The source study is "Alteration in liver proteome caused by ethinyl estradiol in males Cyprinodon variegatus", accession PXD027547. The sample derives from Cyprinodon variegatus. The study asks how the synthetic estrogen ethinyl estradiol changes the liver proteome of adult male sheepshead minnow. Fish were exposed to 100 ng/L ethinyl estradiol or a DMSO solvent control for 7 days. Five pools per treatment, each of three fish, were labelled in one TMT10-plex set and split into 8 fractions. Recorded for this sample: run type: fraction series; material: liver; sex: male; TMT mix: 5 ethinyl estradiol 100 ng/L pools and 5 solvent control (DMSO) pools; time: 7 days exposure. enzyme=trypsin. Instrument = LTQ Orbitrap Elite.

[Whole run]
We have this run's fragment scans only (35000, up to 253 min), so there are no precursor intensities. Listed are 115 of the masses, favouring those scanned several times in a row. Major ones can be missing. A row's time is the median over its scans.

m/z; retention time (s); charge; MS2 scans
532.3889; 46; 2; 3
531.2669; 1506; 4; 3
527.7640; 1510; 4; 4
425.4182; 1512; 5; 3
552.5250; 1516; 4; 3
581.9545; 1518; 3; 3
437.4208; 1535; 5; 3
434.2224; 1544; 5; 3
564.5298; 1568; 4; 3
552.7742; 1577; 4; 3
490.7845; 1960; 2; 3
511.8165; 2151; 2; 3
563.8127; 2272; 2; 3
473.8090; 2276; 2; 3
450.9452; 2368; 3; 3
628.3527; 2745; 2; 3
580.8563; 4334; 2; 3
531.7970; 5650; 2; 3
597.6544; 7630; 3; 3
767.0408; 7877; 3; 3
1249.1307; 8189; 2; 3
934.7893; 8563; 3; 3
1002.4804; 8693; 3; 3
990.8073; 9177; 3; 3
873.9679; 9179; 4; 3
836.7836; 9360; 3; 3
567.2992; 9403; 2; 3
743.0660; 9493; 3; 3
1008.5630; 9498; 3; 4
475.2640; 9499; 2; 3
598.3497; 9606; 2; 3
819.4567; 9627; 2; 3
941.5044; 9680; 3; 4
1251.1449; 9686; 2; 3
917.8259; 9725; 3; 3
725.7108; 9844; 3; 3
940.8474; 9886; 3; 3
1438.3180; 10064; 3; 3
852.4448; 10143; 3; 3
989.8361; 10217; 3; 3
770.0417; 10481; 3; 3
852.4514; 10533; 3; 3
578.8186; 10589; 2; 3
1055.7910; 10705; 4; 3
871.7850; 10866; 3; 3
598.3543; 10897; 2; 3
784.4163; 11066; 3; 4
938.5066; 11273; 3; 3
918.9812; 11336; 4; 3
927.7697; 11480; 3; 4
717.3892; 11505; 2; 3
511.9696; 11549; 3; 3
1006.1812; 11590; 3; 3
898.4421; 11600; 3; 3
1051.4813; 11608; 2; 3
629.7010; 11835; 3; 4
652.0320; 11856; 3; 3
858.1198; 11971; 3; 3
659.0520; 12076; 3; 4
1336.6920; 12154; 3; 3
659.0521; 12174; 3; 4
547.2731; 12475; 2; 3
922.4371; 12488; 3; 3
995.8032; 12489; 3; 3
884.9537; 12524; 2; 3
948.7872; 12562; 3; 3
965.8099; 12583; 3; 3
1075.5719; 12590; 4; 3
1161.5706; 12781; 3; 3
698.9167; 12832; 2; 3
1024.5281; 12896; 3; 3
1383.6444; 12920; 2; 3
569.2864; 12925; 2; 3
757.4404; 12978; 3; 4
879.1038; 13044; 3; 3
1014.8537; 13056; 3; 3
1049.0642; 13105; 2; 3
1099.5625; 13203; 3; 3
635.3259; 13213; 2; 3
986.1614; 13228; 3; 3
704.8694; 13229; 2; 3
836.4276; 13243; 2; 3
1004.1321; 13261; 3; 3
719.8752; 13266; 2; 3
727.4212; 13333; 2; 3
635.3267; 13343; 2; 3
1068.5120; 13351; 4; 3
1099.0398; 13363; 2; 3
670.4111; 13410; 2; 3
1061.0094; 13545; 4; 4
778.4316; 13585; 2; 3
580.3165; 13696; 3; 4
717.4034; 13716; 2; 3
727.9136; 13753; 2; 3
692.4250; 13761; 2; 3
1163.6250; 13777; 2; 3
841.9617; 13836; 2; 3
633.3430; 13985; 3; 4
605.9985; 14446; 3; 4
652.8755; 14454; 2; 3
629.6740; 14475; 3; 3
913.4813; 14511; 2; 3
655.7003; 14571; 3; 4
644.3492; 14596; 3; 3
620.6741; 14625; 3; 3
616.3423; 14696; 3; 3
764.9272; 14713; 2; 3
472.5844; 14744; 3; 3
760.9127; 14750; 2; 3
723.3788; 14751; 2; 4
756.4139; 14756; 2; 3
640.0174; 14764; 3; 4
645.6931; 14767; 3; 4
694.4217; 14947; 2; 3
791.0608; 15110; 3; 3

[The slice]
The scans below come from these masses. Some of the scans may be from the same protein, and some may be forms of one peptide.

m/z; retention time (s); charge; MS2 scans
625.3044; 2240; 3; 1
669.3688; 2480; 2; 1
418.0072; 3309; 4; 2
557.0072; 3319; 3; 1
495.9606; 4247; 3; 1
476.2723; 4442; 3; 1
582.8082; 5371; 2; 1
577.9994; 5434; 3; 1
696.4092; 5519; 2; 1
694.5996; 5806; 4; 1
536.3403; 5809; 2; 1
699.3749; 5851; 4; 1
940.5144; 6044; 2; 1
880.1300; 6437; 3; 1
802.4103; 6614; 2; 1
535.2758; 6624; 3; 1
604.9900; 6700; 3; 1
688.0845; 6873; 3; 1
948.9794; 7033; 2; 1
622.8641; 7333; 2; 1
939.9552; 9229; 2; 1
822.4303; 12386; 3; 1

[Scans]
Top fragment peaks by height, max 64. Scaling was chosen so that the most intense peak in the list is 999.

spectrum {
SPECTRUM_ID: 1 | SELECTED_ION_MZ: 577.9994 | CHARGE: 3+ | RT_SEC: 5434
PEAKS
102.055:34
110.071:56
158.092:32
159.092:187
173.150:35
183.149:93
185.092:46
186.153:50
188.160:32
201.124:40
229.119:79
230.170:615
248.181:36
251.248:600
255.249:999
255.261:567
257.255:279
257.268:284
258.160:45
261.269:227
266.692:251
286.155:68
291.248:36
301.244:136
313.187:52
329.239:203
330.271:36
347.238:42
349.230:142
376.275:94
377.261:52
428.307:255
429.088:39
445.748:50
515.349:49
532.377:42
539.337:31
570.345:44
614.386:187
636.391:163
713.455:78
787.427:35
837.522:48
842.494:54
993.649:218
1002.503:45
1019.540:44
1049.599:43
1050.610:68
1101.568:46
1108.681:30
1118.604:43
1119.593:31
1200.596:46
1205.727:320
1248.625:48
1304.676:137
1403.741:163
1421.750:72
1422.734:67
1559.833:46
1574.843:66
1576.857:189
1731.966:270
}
Candidates, best first:
  (tmt)-VVWVEENDK(tmt)R, 0.99
Protein: RNA helicase (A0A3Q2DNS6)
Annotated peaks:
| m/z | ion |
|---|---|
| 102.055 | Imm-E |
| 158.092 | y1-NH3 |
| 159.092 | Imm-W |
| 230.170 | intact tag |
| 266.692 | y2 2+ |
| 301.244 | a1 |
| 329.239 | b1 |
| 428.307 | b2 |
| 445.748 | y5 2+ |
| 515.349 | y2-NH3 |
| 532.377 | y2 |
| 614.386 | b3 |
| 713.455 | b4 |
| 842.494 | b5 |
| 1002.503 | y6-NH3 |
| 1019.540 | y6 |
| 1101.568 | y7-NH3 |
| 1118.604 | y7 |
| 1304.676 | y8 |
| 1403.741 | y9 |

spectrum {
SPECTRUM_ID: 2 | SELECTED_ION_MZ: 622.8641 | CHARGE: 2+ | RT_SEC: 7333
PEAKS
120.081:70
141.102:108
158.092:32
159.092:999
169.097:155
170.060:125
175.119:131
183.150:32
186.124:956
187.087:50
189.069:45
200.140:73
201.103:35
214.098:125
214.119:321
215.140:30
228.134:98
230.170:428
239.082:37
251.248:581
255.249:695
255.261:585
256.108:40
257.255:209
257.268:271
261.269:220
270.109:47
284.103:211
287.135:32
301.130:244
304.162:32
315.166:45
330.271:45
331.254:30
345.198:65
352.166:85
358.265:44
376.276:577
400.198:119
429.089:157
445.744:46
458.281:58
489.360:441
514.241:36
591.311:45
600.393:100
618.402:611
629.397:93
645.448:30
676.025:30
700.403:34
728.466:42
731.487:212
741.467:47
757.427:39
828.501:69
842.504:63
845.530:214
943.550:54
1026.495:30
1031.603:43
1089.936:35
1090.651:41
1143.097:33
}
Candidates, best first:
  NVWNIELK(tmt), 0.99
Protein: Glutathione S-transferase kappa (A0A3Q2C6M4)
Annotated peaks:
| m/z | ion |
|---|---|
| 159.092 | Imm-W |
| 186.124 | a2 |
| 200.140 | int(NI-CO) |
| 214.119 | b2 |
| 228.134 | int(NI) |
| 230.170 | intact tag |
| 301.130 | int(WN) |
| 358.265 | y1-H2O |
| 376.276 | y1 |
| 400.198 | b3 |
| 489.360 | y2 |
| 514.241 | b4 |
| 600.393 | y3-H2O |
| 618.402 | y3 |
| 731.487 | y4 |
| 828.501 | y5-NH3 |
| 845.530 | y5 |
| 1031.603 | y6 |

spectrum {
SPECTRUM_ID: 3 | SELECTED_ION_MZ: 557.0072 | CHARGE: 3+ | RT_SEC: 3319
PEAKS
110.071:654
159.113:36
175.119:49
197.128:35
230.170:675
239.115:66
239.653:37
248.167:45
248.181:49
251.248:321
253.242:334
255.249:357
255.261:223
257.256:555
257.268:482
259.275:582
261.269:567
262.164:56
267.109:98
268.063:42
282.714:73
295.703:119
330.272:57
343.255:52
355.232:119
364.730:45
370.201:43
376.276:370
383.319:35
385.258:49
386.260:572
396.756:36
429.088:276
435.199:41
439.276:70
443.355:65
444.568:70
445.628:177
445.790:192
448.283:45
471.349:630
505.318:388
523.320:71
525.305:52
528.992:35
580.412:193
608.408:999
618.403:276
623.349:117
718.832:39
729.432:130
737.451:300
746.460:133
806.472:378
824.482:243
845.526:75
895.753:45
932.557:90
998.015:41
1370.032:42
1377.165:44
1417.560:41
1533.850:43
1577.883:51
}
Candidates, best first:
  LK(tmt)HESVQLEK(tmt), 0.99
Protein: VWFD domain-containing protein (A0A3Q2DQU0)
Annotated peaks:
| m/z | ion |
|---|---|
| 110.071 | Imm-H |
| 230.170 | intact tag |
| 239.115 | int(HE-CO) |
| 267.109 | int(HE) |
| 295.703 | b3-H2O 2+ |
| 364.730 | y4-H2O 2+ |
| 376.276 | y1 |
| 443.355 | a2 |
| 471.349 | b2 |
| 505.318 | y2 |
| 580.412 | a3 |
| 608.408 | b3 |
| 618.403 | y3 |
| 729.432 | y4-NH3 |
| 737.451 | b4 |
| 746.460 | y4 |
| 806.472 | b5-H2O |
| 824.482 | b5 |
| 845.526 | y5 |
| 932.557 | y6 |

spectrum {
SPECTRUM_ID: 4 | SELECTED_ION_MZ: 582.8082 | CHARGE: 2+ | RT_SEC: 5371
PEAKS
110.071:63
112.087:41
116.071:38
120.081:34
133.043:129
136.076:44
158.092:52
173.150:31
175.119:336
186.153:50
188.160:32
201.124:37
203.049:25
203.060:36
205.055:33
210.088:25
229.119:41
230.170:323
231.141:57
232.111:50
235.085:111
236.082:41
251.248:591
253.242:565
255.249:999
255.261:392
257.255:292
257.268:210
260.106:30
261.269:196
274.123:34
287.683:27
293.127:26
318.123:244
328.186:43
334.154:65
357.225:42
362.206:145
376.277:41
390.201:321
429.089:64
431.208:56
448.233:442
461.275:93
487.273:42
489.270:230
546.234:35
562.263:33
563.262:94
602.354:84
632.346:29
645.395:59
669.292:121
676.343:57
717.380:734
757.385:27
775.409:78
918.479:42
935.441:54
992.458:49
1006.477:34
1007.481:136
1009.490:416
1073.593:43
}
Candidates, best first:
  (tmt)-C(cam)VIDIC(cam)R, 0.98
Protein: Eukaryotic translation initiation factor 3 subunit D (EIF3D, A0A3Q2C8L4)
Annotated peaks:
| m/z | ion |
|---|---|
| 112.087 | Imm-R-NH3 |
| 133.043 | Imm-C(cam) |
| 158.092 | y1-NH3 |
| 175.119 | y1 |
| 230.170 | intact tag |
| 318.123 | y2-NH3 |
| 328.186 | int(VID) |
| 362.206 | a1 |
| 390.201 | b1 |
| 431.208 | y3-NH3 |
| 448.233 | y3 |
| 461.275 | a2 |
| 489.270 | b2 |
| 546.234 | y4-NH3 |
| 563.262 | y4 |
| 602.354 | b3 |
| 676.343 | y5 |
| 717.380 | b4 |
| 775.409 | y6 |

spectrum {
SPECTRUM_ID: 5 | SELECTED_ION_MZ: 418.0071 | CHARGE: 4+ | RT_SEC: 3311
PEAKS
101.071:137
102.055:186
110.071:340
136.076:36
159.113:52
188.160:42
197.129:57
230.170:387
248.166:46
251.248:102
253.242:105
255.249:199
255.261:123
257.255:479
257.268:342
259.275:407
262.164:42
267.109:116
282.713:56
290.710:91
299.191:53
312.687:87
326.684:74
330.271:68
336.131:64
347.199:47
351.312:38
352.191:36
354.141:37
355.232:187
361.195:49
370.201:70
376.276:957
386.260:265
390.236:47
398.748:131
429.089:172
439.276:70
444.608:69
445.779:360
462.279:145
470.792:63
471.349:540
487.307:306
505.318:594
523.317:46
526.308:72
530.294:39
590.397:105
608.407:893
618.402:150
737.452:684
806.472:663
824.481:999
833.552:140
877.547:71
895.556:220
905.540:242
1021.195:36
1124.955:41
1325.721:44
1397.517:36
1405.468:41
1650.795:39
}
Same neutral mass as scan 3, in a different charge state and at about the same time. Shared peaks include scan 3's b2, b3, b4, b5, y1, y2 and y3.
Candidates, best first:
  LK(tmt)HESVQLEK(tmt), 0.99
Protein: VWFD domain-containing protein (A0A3Q2DQU0)
Annotated peaks:
| m/z | ion |
|---|---|
| 101.071 | Imm-Q |
| 102.055 | Imm-E |
| 110.071 | Imm-H |
| 230.170 | intact tag |
| 267.109 | int(HE) |
| 336.131 | int(HES-H2O) |
| 354.141 | int(HES) |
| 376.276 | y1 |
| 462.279 | b6 2+ |
| 471.349 | b2 |
| 487.307 | y2-H2O |
| 505.318 | y2 |
| 526.308 | b7 2+ |
| 590.397 | b3-H2O |
| 608.407 | b3 |
| 618.402 | y3 |
| 737.452 | b4 |
| 806.472 | b5-H2O |
| 824.481 | b5 |
| 905.540 | b6-H2O |

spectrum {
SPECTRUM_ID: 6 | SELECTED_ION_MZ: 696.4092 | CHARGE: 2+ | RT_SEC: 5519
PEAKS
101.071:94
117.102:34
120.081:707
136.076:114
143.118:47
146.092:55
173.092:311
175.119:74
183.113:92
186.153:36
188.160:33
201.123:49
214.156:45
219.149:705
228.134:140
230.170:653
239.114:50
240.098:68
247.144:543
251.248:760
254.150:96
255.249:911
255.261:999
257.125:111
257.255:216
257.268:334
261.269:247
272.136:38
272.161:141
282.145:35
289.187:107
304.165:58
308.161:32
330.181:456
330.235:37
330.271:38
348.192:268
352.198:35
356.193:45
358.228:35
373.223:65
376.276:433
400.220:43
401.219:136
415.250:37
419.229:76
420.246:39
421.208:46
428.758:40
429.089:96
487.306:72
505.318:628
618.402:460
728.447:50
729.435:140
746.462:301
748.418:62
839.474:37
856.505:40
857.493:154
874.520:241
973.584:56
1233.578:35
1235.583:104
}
Candidates, best first:
  FVTAVQQIEK(tmt), 0.99
Protein: Glutathione S-transferase kappa (A0A3Q2C6M4)
Annotated peaks:
| m/z | ion |
|---|---|
| 101.071 | Imm-Q |
| 120.081 | Imm-F |
| 173.092 | int(TA) |
| 183.113 | int(VT-H2O) |
| 201.123 | int(VT) |
| 219.149 | a2 |
| 228.134 | int(VQ) |
| 230.170 | intact tag |
| 247.144 | b2 |
| 254.150 | int(VTA-H2O) |
| 257.125 | int(QQ) |
| 272.161 | int(VTA) |
| 330.181 | b3-H2O |
| 348.192 | b3 |
| 356.193 | int(VQQ) |
| 376.276 | y1 |
| 400.220 | int(TAVQ) |
| 401.219 | b4-H2O |
| 419.229 | b4 |
| 428.758 | y5-H2O 2+ |
| 487.306 | y2-H2O |
| 505.318 | y2 |
| 618.402 | y3 |
| 728.447 | y4-H2O |
| 729.435 | y4-NH3 |
| 746.462 | y4 |
| 856.505 | y5-H2O |
| 857.493 | y5-NH3 |
| 874.520 | y5 |
| 973.584 | y6 |

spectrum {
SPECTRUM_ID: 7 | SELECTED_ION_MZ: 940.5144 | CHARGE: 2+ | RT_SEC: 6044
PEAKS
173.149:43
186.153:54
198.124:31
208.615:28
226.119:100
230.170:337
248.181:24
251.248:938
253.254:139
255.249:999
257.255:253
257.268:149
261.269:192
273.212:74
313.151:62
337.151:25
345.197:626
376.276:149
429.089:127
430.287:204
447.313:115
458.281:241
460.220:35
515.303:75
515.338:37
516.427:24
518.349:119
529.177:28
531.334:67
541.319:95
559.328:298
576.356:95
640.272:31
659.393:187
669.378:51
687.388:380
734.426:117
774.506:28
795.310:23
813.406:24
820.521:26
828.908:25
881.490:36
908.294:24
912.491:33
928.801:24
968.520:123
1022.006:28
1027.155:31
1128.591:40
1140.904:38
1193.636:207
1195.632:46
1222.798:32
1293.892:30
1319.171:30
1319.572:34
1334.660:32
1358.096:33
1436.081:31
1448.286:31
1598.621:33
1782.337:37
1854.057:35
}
Candidates, best first:
  (tmt)-DITQPQSFSEAAK(tmt), 0.99
Protein: Glutathione S-transferase kappa (A0A3Q2C6M4)
Annotated peaks:
| m/z | ion |
|---|---|
| 230.170 | intact tag |
| 313.151 | int(PQS) |
| 345.197 | b1 |
| 376.276 | y1 |
| 430.287 | a2 |
| 447.313 | y2 |
| 458.281 | b2 |
| 460.220 | int(PQSF) |
| 518.349 | y3 |
| 531.334 | a3 |
| 541.319 | b3-H2O |
| 559.328 | b3 |
| 659.393 | a4 |
| 669.378 | b4-H2O |
| 687.388 | b4 |
| 734.426 | y5 |
| 881.490 | y6 |
| 912.491 | b6 |
| 968.520 | y7 |
| 1128.591 | b8-H2O |
| 1193.636 | y9 |

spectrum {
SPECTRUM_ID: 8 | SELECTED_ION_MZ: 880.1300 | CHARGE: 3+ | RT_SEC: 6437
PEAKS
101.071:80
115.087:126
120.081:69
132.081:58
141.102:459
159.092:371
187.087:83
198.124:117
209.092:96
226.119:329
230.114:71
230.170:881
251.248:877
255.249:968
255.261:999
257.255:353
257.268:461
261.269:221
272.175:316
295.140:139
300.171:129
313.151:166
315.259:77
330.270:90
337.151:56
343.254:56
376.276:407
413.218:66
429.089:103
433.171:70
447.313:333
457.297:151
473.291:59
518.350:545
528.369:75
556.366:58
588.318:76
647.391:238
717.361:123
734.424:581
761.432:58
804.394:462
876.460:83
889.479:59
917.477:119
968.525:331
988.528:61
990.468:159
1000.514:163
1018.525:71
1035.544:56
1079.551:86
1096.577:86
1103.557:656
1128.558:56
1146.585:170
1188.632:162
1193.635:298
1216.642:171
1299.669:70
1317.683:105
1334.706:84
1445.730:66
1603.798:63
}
Compared with scan 7, this peptide measures about 758.35 Da heavier. Recurring here: that scan's y1, y2, y3, y5, y7 and y9. Shifted by that mass: that scan's b1 to 1103.557 (b7 here), b2 to 1216.642 (b8 here), b3 to 1317.683 (b9 here).
Candidates, best first:
  IWSEDK(tmt)DITQPQSFSEAAK(tmt), 0.99
Protein: Glutathione S-transferase kappa (A0A3Q2C6M4)
Annotated peaks:
| m/z | ion |
|---|---|
| 101.071 | Imm-Q |
| 120.081 | Imm-F |
| 159.092 | Imm-W |
| 230.170 | intact tag |
| 272.175 | a2 |
| 295.140 | int(PQS-H2O) |
| 300.171 | b2 |
| 313.151 | int(PQS) |
| 376.276 | y1 |
| 447.313 | y2 |
| 518.350 | y3 |
| 588.318 | y9-H2O 2+ |
| 647.391 | y4 |
| 717.361 | int(EDK(tmt)D) |
| 734.424 | y5 |
| 968.525 | y7 |
| 988.528 | b6 |
| 1079.551 | y8-NH3 |
| 1096.577 | y8 |
| 1103.557 | b7 |
| 1193.635 | y9 |
| 1216.642 | b8 |
| 1299.669 | b9-H2O |
| 1317.683 | b9 |

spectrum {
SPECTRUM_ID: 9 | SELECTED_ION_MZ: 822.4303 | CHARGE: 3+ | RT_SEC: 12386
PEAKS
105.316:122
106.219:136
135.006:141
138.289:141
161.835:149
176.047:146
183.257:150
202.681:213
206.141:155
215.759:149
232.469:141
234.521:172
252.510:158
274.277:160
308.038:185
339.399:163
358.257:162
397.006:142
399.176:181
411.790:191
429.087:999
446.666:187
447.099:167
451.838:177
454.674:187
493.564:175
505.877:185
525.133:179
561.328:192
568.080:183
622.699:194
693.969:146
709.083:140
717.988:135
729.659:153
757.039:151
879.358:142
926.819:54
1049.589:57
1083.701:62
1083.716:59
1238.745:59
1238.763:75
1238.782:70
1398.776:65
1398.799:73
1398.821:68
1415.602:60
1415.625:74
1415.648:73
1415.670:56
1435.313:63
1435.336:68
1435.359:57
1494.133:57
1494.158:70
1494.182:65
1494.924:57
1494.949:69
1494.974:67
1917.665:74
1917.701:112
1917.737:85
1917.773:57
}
Candidates, best first: not identified

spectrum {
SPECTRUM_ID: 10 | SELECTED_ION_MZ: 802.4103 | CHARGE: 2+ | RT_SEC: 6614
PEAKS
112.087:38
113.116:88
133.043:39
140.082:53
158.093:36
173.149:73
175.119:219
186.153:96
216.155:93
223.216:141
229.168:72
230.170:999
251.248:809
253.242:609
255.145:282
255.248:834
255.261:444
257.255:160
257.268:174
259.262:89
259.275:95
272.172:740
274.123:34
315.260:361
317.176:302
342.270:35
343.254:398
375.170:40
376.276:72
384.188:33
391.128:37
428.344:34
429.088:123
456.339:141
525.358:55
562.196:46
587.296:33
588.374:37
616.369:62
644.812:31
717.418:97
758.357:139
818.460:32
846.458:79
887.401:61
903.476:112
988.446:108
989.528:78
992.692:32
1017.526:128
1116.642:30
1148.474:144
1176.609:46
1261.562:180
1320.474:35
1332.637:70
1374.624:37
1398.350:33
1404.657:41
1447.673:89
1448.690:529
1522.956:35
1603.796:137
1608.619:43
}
Candidates, best first:
  (tmt)-IIC(cam)TEGNWEPR, 0.99
Protein: Complement factor H-related protein 5-like (A0A3Q2EAN1)
Annotated peaks:
| m/z | ion |
|---|---|
| 112.087 | Imm-R-NH3 |
| 133.043 | Imm-C(cam) |
| 158.093 | y1-NH3 |
| 175.119 | y1 |
| 230.170 | intact tag |
| 255.145 | y2-NH3 |
| 272.172 | y2 |
| 315.260 | a1 |
| 343.254 | b1 |
| 375.170 | int(IC(cam)T) |
| 384.188 | y3-NH3 |
| 391.128 | int(C(cam)TE) |
| 428.344 | a2 |
| 456.339 | b2 |
| 587.296 | y4 |
| 588.374 | a3 |
| 616.369 | b3 |
| 717.418 | b4 |
| 758.357 | y6 |
| 818.460 | a5 |
| 846.458 | b5 |
| 887.401 | y7 |
| 903.476 | b6 |
| 988.446 | y8 |
| 989.528 | a7 |
| 1017.526 | b7 |
| 1148.474 | y9 |
| 1261.562 | y10 |
| 1332.637 | b9 |

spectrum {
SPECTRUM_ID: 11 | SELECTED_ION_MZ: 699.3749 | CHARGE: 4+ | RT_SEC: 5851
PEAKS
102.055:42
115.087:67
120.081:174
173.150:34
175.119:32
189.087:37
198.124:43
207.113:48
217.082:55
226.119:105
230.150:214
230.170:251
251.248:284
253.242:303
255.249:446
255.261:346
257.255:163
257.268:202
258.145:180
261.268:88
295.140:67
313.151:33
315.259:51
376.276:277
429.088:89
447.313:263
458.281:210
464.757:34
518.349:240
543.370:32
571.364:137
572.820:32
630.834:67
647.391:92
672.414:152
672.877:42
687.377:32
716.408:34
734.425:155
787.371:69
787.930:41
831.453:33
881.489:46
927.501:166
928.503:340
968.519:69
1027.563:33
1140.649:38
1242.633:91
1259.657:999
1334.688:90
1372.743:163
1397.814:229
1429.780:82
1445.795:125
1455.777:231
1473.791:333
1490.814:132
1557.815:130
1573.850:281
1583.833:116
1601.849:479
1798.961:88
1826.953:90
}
Against scan 8, this peptide measures about 156.10 Da heavier. Recurring here: that scan's y1, y2, y3, y4, y5 and y7. Shifted by that mass: scan 8's b7 to 1259.657 (b8 here), b8 to 1372.743 (b9 here), b9 to 1473.791 (b10 here).
Candidates, best first:
  RIWSEDK(tmt)DITQPQSFSEAAK(tmt), 0.99
Protein: Glutathione S-transferase kappa (A0A3Q2C6M4)
Annotated peaks:
| m/z | ion |
|---|---|
| 102.055 | Imm-E |
| 120.081 | Imm-F |
| 189.087 | int(SE-CO) |
| 198.124 | int(QP-CO) |
| 217.082 | int(SE) |
| 226.119 | int(QP) |
| 230.170 | intact tag |
| 295.140 | int(PQS-H2O) |
| 313.151 | int(PQS) |
| 376.276 | y1 |
| 447.313 | y2 |
| 518.349 | y3 |
| 572.820 | b7 2+ |
| 647.391 | y4 |
| 716.408 | y5-H2O |
| 734.425 | y5 |
| 787.371 | b6 |
| 881.489 | y6 |
| 968.519 | y7 |
| 1242.633 | b8-NH3 |
| 1259.657 | b8 |
| 1372.743 | b9 |
| 1445.795 | a10 |
| 1455.777 | b10-H2O |
| 1473.791 | b10 |
| 1573.850 | a11 |
| 1583.833 | b11-H2O |
| 1601.849 | b11 |
| 1798.961 | a13 |
| 1826.953 | b13 |

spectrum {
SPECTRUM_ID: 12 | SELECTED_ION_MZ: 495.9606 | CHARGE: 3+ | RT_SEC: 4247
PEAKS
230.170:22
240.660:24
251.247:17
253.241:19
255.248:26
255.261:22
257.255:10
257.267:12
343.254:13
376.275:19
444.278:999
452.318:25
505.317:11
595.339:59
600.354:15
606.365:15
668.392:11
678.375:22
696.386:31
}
Candidates, best first:
  (tmt)-LHDTLATEK(tmt), 0.99
Protein: Signal peptidase complex subunit 2 (A0A3Q2DFQ4)
Annotated peaks:
| m/z | ion |
|---|---|
| 230.170 | intact tag |
| 240.660 | b2 2+ |
| 343.254 | b1 |
| 376.275 | y1 |
| 452.318 | a2 |
| 505.317 | y2 |
| 595.339 | b3 |
| 606.365 | y3 |
| 668.392 | a4 |
| 678.375 | b4-H2O |
| 696.386 | b4 |

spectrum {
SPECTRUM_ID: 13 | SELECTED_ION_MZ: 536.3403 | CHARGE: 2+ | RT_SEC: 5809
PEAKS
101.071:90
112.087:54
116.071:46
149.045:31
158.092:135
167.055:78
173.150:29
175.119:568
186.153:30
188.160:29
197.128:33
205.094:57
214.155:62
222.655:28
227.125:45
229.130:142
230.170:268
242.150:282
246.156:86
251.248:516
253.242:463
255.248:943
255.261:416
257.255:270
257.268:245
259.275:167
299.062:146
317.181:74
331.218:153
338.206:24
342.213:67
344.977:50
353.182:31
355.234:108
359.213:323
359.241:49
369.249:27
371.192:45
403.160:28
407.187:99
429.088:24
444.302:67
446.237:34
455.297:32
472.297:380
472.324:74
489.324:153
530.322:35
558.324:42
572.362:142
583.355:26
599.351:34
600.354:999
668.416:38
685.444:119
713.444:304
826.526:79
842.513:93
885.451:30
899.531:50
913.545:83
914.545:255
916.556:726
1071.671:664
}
Candidates, best first:
  (tmt)-EIQILAR, 0.98
Protein: RNA helicase (A0A3Q2DNS6)
Annotated peaks:
| m/z | ion |
|---|---|
| 101.071 | Imm-Q |
| 112.087 | Imm-R-NH3 |
| 158.092 | y1-NH3 |
| 175.119 | y1 |
| 229.130 | y2-NH3 |
| 230.170 | intact tag |
| 246.156 | y2 |
| 331.218 | a1 |
| 342.213 | y3-NH3 |
| 355.234 | int(IQI) |
| 359.213 | b1 |
| 359.241 | y3 |
| 444.302 | a2 |
| 455.297 | y4-NH3 |
| 472.297 | b2 |
| 472.324 | y4 |
| 572.362 | a3 |
| 583.355 | y5-NH3 |
| 600.354 | b3 |
| 685.444 | a4 |
| 713.444 | b4 |
| 826.526 | b5 |
| 1071.671 | p |

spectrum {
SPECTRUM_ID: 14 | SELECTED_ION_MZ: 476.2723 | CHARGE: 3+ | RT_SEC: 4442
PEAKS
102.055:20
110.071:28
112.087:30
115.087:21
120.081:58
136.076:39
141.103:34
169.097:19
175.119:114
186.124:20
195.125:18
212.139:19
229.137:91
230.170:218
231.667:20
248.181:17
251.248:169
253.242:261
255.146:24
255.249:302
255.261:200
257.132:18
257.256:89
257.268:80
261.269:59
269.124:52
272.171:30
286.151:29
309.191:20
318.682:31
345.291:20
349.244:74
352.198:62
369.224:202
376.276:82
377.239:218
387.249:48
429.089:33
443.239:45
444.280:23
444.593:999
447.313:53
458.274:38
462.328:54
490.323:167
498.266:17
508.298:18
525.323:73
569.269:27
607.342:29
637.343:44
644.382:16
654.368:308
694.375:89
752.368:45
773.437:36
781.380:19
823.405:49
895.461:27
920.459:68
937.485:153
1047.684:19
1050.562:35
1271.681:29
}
Candidates, best first:
  (tmt)-FIPADERPPR, 0.99
Protein: Complement factor H-related protein 5-like (A0A3Q2EAN1)
Annotated peaks:
| m/z | ion |
|---|---|
| 102.055 | Imm-E |
| 112.087 | Imm-R-NH3 |
| 120.081 | Imm-F |
| 175.119 | y1 |
| 230.170 | intact tag |
| 255.146 | y2-NH3 |
| 272.171 | y2 |
| 318.682 | y5-H2O 2+ |
| 349.244 | a1 |
| 352.198 | y3-NH3 |
| 369.224 | y3 |
| 377.239 | b1 |
| 462.328 | a2 |
| 490.323 | b2 |
| 508.298 | y4-NH3 |
| 525.323 | y4 |
| 569.269 | int(PADER) |
| 637.343 | y5-NH3 |
| 654.368 | y5 |
| 752.368 | y6-NH3 |
| 773.437 | b5 |
| 823.405 | y7-NH3 |
| 920.459 | y8-NH3 |
| 937.485 | y8 |
| 1050.562 | y9 |

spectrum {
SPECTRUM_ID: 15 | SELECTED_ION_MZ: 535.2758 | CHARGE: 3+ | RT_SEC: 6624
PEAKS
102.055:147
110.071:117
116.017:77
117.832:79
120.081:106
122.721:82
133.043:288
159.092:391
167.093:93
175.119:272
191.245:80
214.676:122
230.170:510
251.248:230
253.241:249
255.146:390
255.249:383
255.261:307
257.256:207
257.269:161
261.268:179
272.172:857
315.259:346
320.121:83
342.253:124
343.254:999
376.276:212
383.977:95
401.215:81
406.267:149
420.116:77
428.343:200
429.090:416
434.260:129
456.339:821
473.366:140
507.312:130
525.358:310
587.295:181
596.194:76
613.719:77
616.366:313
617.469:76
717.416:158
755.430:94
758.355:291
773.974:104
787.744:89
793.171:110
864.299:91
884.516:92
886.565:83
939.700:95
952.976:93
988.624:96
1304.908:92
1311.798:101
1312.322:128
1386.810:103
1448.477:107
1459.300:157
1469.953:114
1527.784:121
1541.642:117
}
Same neutral mass as scan 10, at another charge and at about the same time. The peaks in common include that scan's b1, b2, b3, b4, y1, y2, y4 and y6.
Candidates, best first:
  (tmt)-IIC(cam)TEGNWEPR, 0.99
Protein: Complement factor H-related protein 5-like (A0A3Q2EAN1)
Annotated peaks:
| m/z | ion |
|---|---|
| 102.055 | Imm-E |
| 133.043 | Imm-C(cam) |
| 159.092 | Imm-W |
| 175.119 | y1 |
| 230.170 | intact tag |
| 255.146 | y2-NH3 |
| 272.172 | y2 |
| 315.259 | a1 |
| 343.254 | b1 |
| 401.215 | y3 |
| 428.343 | a2 |
| 456.339 | b2 |
| 587.295 | y4 |
| 616.366 | b3 |
| 717.416 | b4 |
| 758.355 | y6 |

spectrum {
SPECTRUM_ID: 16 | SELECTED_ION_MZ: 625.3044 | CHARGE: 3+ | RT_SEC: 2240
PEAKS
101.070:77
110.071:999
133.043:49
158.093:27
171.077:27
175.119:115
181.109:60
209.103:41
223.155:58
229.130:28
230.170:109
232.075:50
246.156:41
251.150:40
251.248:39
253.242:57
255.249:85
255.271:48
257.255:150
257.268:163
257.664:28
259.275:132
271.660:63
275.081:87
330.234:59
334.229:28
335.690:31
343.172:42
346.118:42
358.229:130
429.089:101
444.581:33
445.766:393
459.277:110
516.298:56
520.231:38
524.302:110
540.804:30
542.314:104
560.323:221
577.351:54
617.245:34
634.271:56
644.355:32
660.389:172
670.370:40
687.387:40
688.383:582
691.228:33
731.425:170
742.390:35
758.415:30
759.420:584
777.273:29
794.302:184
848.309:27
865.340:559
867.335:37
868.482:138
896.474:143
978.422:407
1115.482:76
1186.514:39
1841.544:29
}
Candidates, best first:
  (tmt)-QTTQAHLAC(cam)NC(cam)NAR, 0.99
Protein: VWFD domain-containing protein (A0A3Q2DQU0)
Annotated peaks:
| m/z | ion |
|---|---|
| 101.070 | Imm-Q |
| 110.071 | Imm-H |
| 133.043 | Imm-C(cam) |
| 158.093 | y1-NH3 |
| 175.119 | y1 |
| 181.109 | int(AH-CO) |
| 209.103 | int(AH) |
| 223.155 | int(HL-CO) |
| 229.130 | y2-NH3 |
| 230.170 | intact tag |
| 232.075 | int(AC(cam)) |
| 246.156 | y2 |
| 251.150 | int(HL) |
| 275.081 | int(C(cam)N) |
| 330.234 | a1 |
| 343.172 | y3-NH3 |
| 346.118 | int(AC(cam)N) |
| 358.229 | b1 |
| 459.277 | b2 |
| 520.231 | y4 |
| 540.804 | b8 2+ |
| 542.314 | b3-H2O |
| 560.323 | b3 |
| 617.245 | y5-NH3 |
| 634.271 | y5 |
| 660.389 | a4 |
| 670.370 | b4-H2O |
| 688.383 | b4 |
| 731.425 | a5 |
| 742.390 | b5-NH3 |
| 759.420 | b5 |
| 777.273 | y6-NH3 |
| 794.302 | y6 |
| 848.309 | y7-NH3 |
| 865.340 | y7 |
| 868.482 | a6 |
| 896.474 | b6 |
| 978.422 | y8 |
| 1115.482 | y9 |
| 1186.514 | y10 |

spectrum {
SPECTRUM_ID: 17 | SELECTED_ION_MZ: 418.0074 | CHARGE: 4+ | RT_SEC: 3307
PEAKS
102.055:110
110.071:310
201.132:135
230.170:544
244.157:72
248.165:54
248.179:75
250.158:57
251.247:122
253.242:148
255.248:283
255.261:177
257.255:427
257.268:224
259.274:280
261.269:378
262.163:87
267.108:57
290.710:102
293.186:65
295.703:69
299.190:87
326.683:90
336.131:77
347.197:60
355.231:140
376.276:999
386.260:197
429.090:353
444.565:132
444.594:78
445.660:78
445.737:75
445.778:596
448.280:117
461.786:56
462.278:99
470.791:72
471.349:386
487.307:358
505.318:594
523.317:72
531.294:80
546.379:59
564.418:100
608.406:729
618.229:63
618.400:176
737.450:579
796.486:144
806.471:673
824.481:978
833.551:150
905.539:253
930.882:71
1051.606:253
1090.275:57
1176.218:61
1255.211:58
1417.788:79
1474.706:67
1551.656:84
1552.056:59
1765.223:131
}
Same neutral mass as scan 3, in a different charge state and at about the same time. Recurring here: scan 3's b2, b3, b4, b5, y1, y2 and y3.
Candidates, best first:
  LK(tmt)HESVQLEK(tmt), 0.99
Protein: VWFD domain-containing protein (A0A3Q2DQU0)
Annotated peaks:
| m/z | ion |
|---|---|
| 102.055 | Imm-E |
| 110.071 | Imm-H |
| 230.170 | intact tag |
| 244.157 | y2-H2O 2+ |
| 267.108 | int(HE) |
| 295.703 | b3-H2O 2+ |
| 376.276 | y1 |
| 462.278 | b6 2+ |
| 471.349 | b2 |
| 487.307 | y2-H2O |
| 505.318 | y2 |
| 608.406 | b3 |
| 618.400 | y3 |
| 737.450 | b4 |
| 796.486 | a5 |
| 806.471 | b5-H2O |
| 824.481 | b5 |
| 905.539 | b6-H2O |
| 1051.606 | b7 |

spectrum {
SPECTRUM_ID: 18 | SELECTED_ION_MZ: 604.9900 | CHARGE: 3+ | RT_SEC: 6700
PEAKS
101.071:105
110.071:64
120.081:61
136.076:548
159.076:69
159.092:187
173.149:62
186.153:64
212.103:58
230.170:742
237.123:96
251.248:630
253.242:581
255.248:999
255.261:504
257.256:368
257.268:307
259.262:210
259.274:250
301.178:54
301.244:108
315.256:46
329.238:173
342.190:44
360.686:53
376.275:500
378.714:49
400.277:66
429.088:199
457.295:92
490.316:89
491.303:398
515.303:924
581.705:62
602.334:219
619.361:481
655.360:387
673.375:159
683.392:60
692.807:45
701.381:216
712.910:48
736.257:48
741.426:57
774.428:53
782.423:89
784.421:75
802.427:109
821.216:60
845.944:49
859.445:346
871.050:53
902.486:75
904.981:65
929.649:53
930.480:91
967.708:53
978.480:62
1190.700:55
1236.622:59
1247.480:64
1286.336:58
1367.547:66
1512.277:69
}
Candidates, best first:
  (tmt)-VADWTGATYQDK(tmt), 0.99
Protein: Eukaryotic translation initiation factor 3 subunit D (EIF3D, A0A3Q2C8L4)
Annotated peaks:
| m/z | ion |
|---|---|
| 101.071 | Imm-Q |
| 136.076 | Imm-Y |
| 159.092 | Imm-W |
| 230.170 | intact tag |
| 301.178 | y3-H2O 2+ |
| 301.244 | a1 |
| 329.238 | b1 |
| 376.275 | y1 |
| 400.277 | b2 |
| 491.303 | y2 |
| 515.303 | b3 |
| 602.334 | y3-NH3 |
| 619.361 | y3 |
| 701.381 | b4 |
| 774.428 | a5 |
| 782.423 | y4 |
| 784.421 | b5-H2O |
| 802.427 | b5 |
| 859.445 | b6 |
| 902.486 | a7 |
| 930.480 | b7 |

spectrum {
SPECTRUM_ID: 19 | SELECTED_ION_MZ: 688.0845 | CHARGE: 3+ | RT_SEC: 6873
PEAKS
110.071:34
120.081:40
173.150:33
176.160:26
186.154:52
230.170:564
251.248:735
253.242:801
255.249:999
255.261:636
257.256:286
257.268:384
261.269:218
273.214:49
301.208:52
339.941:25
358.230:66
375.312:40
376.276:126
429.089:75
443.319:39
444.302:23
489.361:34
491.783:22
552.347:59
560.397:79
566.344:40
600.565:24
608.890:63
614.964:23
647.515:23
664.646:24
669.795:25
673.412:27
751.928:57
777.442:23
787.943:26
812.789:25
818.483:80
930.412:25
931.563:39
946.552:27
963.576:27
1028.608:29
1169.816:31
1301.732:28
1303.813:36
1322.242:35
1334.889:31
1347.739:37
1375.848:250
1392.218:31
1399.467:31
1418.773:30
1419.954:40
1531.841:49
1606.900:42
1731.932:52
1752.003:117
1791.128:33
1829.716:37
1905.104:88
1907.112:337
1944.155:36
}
Candidates, best first:
  (tmt)-AGLTDSK(tmt)IEEALK(tmt), 0.90
Protein: Glutathione S-transferase kappa (A0A3Q2C6M4)
Annotated peaks:
| m/z | ion |
|---|---|
| 230.170 | intact tag |
| 273.214 | a1 |
| 301.208 | b1 |
| 358.230 | b2 |
| 376.276 | y1 |
| 443.319 | a3 |
| 489.361 | y2 |
| 560.397 | y3 |
| 566.344 | b7 2+ |
| 751.928 | b10 2+ |
| 818.483 | y5 |
| 931.563 | y6 |
| 1375.848 | y8 |

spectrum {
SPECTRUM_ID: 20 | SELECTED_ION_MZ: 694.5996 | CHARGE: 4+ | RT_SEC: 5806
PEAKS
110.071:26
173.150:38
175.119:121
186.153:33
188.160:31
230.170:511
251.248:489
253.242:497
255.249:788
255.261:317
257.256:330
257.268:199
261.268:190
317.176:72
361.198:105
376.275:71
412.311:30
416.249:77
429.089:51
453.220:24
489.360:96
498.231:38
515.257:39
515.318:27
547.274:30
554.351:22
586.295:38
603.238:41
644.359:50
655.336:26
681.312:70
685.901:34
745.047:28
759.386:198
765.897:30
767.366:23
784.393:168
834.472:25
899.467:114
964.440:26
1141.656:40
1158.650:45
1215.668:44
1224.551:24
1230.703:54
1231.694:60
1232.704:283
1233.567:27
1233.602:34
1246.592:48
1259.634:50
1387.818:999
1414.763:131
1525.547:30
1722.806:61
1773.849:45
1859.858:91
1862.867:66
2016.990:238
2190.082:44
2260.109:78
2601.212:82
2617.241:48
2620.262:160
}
Candidates, best first:
  (tmt)-WVEDSREDDWSK(tmt)PTAPNER, 0.99
Protein: RNA helicase (A0A3Q2DNS6)
Annotated peaks:
| m/z | ion |
|---|---|
| 175.119 | y1 |
| 230.170 | intact tag |
| 416.249 | b1 |
| 498.231 | y4-NH3 |
| 515.257 | y4 |
| 515.318 | b2 |
| 586.295 | y5 |
| 644.359 | b3 |
| 681.312 | b9 2+ |
| 759.386 | b4 |
| 767.366 | y7-NH3 |
| 784.393 | y7 |
| 1141.656 | y8 |
| 1246.592 | b8 |
| 1414.763 | y10 |
| 1773.849 | y13 |
| 2016.990 | y15 |
| 2190.082 | b14 |

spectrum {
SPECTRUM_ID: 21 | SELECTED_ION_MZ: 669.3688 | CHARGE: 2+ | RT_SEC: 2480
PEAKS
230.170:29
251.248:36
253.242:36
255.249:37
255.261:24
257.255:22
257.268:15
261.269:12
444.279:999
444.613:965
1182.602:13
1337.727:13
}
Candidates, best first:
  (tmt)-AC(cam)AQTGSGK(tmt), 0.60
Protein: RNA helicase (A0A3Q2DNS6), if the peptide is right
Annotated peaks:
| m/z | ion |
|---|---|
| 230.170 | intact tag |
| 1337.727 | p |

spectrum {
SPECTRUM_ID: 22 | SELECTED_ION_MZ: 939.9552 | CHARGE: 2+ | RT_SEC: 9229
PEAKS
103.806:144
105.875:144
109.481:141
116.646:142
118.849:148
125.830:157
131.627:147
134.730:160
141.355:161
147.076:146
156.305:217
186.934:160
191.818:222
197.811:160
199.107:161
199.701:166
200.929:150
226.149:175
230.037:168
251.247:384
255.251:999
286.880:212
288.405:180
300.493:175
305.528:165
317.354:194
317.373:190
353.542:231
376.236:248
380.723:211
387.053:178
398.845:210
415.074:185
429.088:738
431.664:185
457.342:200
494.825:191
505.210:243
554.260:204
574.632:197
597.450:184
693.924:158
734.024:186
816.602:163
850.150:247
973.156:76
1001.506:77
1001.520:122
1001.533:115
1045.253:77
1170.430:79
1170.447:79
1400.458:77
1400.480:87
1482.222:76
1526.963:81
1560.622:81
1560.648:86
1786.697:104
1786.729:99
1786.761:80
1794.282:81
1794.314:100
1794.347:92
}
Candidates, best first:
  (tmt)-VQC(cam)IDGVMELPTC(cam)Q, 0.60
Protein: Complement factor H-related protein 5-like (A0A3Q2EAN1), if the peptide is right
Annotated peaks:
| m/z | ion |
|---|---|
| 147.076 | y1 |
| 505.210 | y4 |
| 1001.533 | b7 |

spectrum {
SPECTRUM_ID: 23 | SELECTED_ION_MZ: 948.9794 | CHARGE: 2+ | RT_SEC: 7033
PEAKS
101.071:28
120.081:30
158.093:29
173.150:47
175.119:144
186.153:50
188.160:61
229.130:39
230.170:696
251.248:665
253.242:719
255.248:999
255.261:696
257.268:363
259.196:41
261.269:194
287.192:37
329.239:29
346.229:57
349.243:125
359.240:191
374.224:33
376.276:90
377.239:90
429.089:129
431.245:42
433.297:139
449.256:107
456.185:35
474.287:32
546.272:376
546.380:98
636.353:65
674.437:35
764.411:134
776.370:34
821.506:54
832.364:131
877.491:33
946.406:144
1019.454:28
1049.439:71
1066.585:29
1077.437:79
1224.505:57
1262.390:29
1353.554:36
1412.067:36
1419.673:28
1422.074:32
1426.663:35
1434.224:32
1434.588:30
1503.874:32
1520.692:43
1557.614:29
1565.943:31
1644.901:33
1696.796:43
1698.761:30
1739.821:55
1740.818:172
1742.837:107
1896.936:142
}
Candidates, best first:
  (tmt)-GSGNGNDNMFQIGK(tmt), 0.85
Protein: Activated RNA polymerase II transcriptional coactivator p15 (A0A3Q2GQN5)
Annotated peaks:
| m/z | ion |
|---|---|
| 101.071 | Imm-Q |
| 120.081 | Imm-F |
| 230.170 | intact tag |
| 259.196 | a1 |
| 287.192 | b1 |
| 346.229 | a2 |
| 374.224 | b2 |
| 376.276 | y1 |
| 431.245 | b3 |
| 433.297 | y2 |
| 546.380 | y3 |
| 674.437 | y4 |
| 821.506 | y5 |
| 1066.585 | y7 |

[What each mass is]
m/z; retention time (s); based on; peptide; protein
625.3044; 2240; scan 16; (tmt)-QTTQAHLAC(cam)NC(cam)NAR; VWFD domain-containing protein (A0A3Q2DQU0)
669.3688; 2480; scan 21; (tmt)-AC(cam)AQTGSGK(tmt) (uncertain); RNA helicase (A0A3Q2DNS6), if the peptide is right
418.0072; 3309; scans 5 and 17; LK(tmt)HESVQLEK(tmt); VWFD domain-containing protein (A0A3Q2DQU0)
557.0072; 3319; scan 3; LK(tmt)HESVQLEK(tmt); VWFD domain-containing protein (A0A3Q2DQU0)
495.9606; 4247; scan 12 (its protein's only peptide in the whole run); (tmt)-LHDTLATEK(tmt); Signal peptidase complex subunit 2 (A0A3Q2DFQ4) (rests on one peptide)
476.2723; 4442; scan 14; (tmt)-FIPADERPPR; Complement factor H-related protein 5-like (A0A3Q2EAN1)
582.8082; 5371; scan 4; (tmt)-C(cam)VIDIC(cam)R; EIF3D
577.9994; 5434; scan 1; (tmt)-VVWVEENDK(tmt)R; RNA helicase (A0A3Q2DNS6)
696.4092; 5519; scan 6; FVTAVQQIEK(tmt); Glutathione S-transferase kappa (A0A3Q2C6M4)
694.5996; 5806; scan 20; (tmt)-WVEDSREDDWSK(tmt)PTAPNER; RNA helicase (A0A3Q2DNS6)
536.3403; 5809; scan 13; (tmt)-EIQILAR; RNA helicase (A0A3Q2DNS6)
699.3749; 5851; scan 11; RIWSEDK(tmt)DITQPQSFSEAAK(tmt); Glutathione S-transferase kappa (A0A3Q2C6M4)
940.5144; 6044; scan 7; (tmt)-DITQPQSFSEAAK(tmt); Glutathione S-transferase kappa (A0A3Q2C6M4)
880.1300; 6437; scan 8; IWSEDK(tmt)DITQPQSFSEAAK(tmt); Glutathione S-transferase kappa (A0A3Q2C6M4)
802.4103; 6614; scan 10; (tmt)-IIC(cam)TEGNWEPR; Complement factor H-related protein 5-like (A0A3Q2EAN1)
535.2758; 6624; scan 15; (tmt)-IIC(cam)TEGNWEPR; Complement factor H-related protein 5-like (A0A3Q2EAN1)
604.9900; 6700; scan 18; (tmt)-VADWTGATYQDK(tmt); EIF3D
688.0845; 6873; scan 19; (tmt)-AGLTDSK(tmt)IEEALK(tmt); Glutathione S-transferase kappa (A0A3Q2C6M4)
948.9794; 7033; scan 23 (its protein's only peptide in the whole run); (tmt)-GSGNGNDNMFQIGK(tmt); Activated RNA polymerase II transcriptional coactivator p15 (A0A3Q2GQN5) (rests on one peptide)
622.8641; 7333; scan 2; NVWNIELK(tmt); Glutathione S-transferase kappa (A0A3Q2C6M4)
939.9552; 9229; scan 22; (tmt)-VQC(cam)IDGVMELPTC(cam)Q (uncertain); Complement factor H-related protein 5-like (A0A3Q2EAN1), if the peptide is right
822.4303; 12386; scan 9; unassigned; -

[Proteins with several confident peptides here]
- Scans 1, 13 and 20: 3 peptides of RNA helicase (A0A3Q2DNS6). These scans cover residues 143-161, 408-414 and 439-448 of its 673 residues. Scan 21 may belong here too.
- Scans 2, 6, 7, 8, 11 and 19: 6 peptides of Glutathione S-transferase kappa (A0A3Q2C6M4). These scans cover residues 30-37, 101-110, 126-145 and 147-159 of its 228 residues.
- Scans 3, 5, 16 and 17: 2 peptides of VWFD domain-containing protein (A0A3Q2DQU0). These scans cover residues 53-62 and 114-127 of its 129 residues.
- Scans 4 and 18: 2 peptides of Eukaryotic translation initiation factor 3 subunit D (EIF3D, A0A3Q2C8L4). These scans cover residues 42-53 and 455-461 of its 507 residues.
- Scans 10, 14 and 15: 2 peptides of Complement factor H-related protein 5-like (A0A3Q2EAN1). These scans cover residues 37-47 and 209-218 of its 834 residues. Scan 22 may belong here too.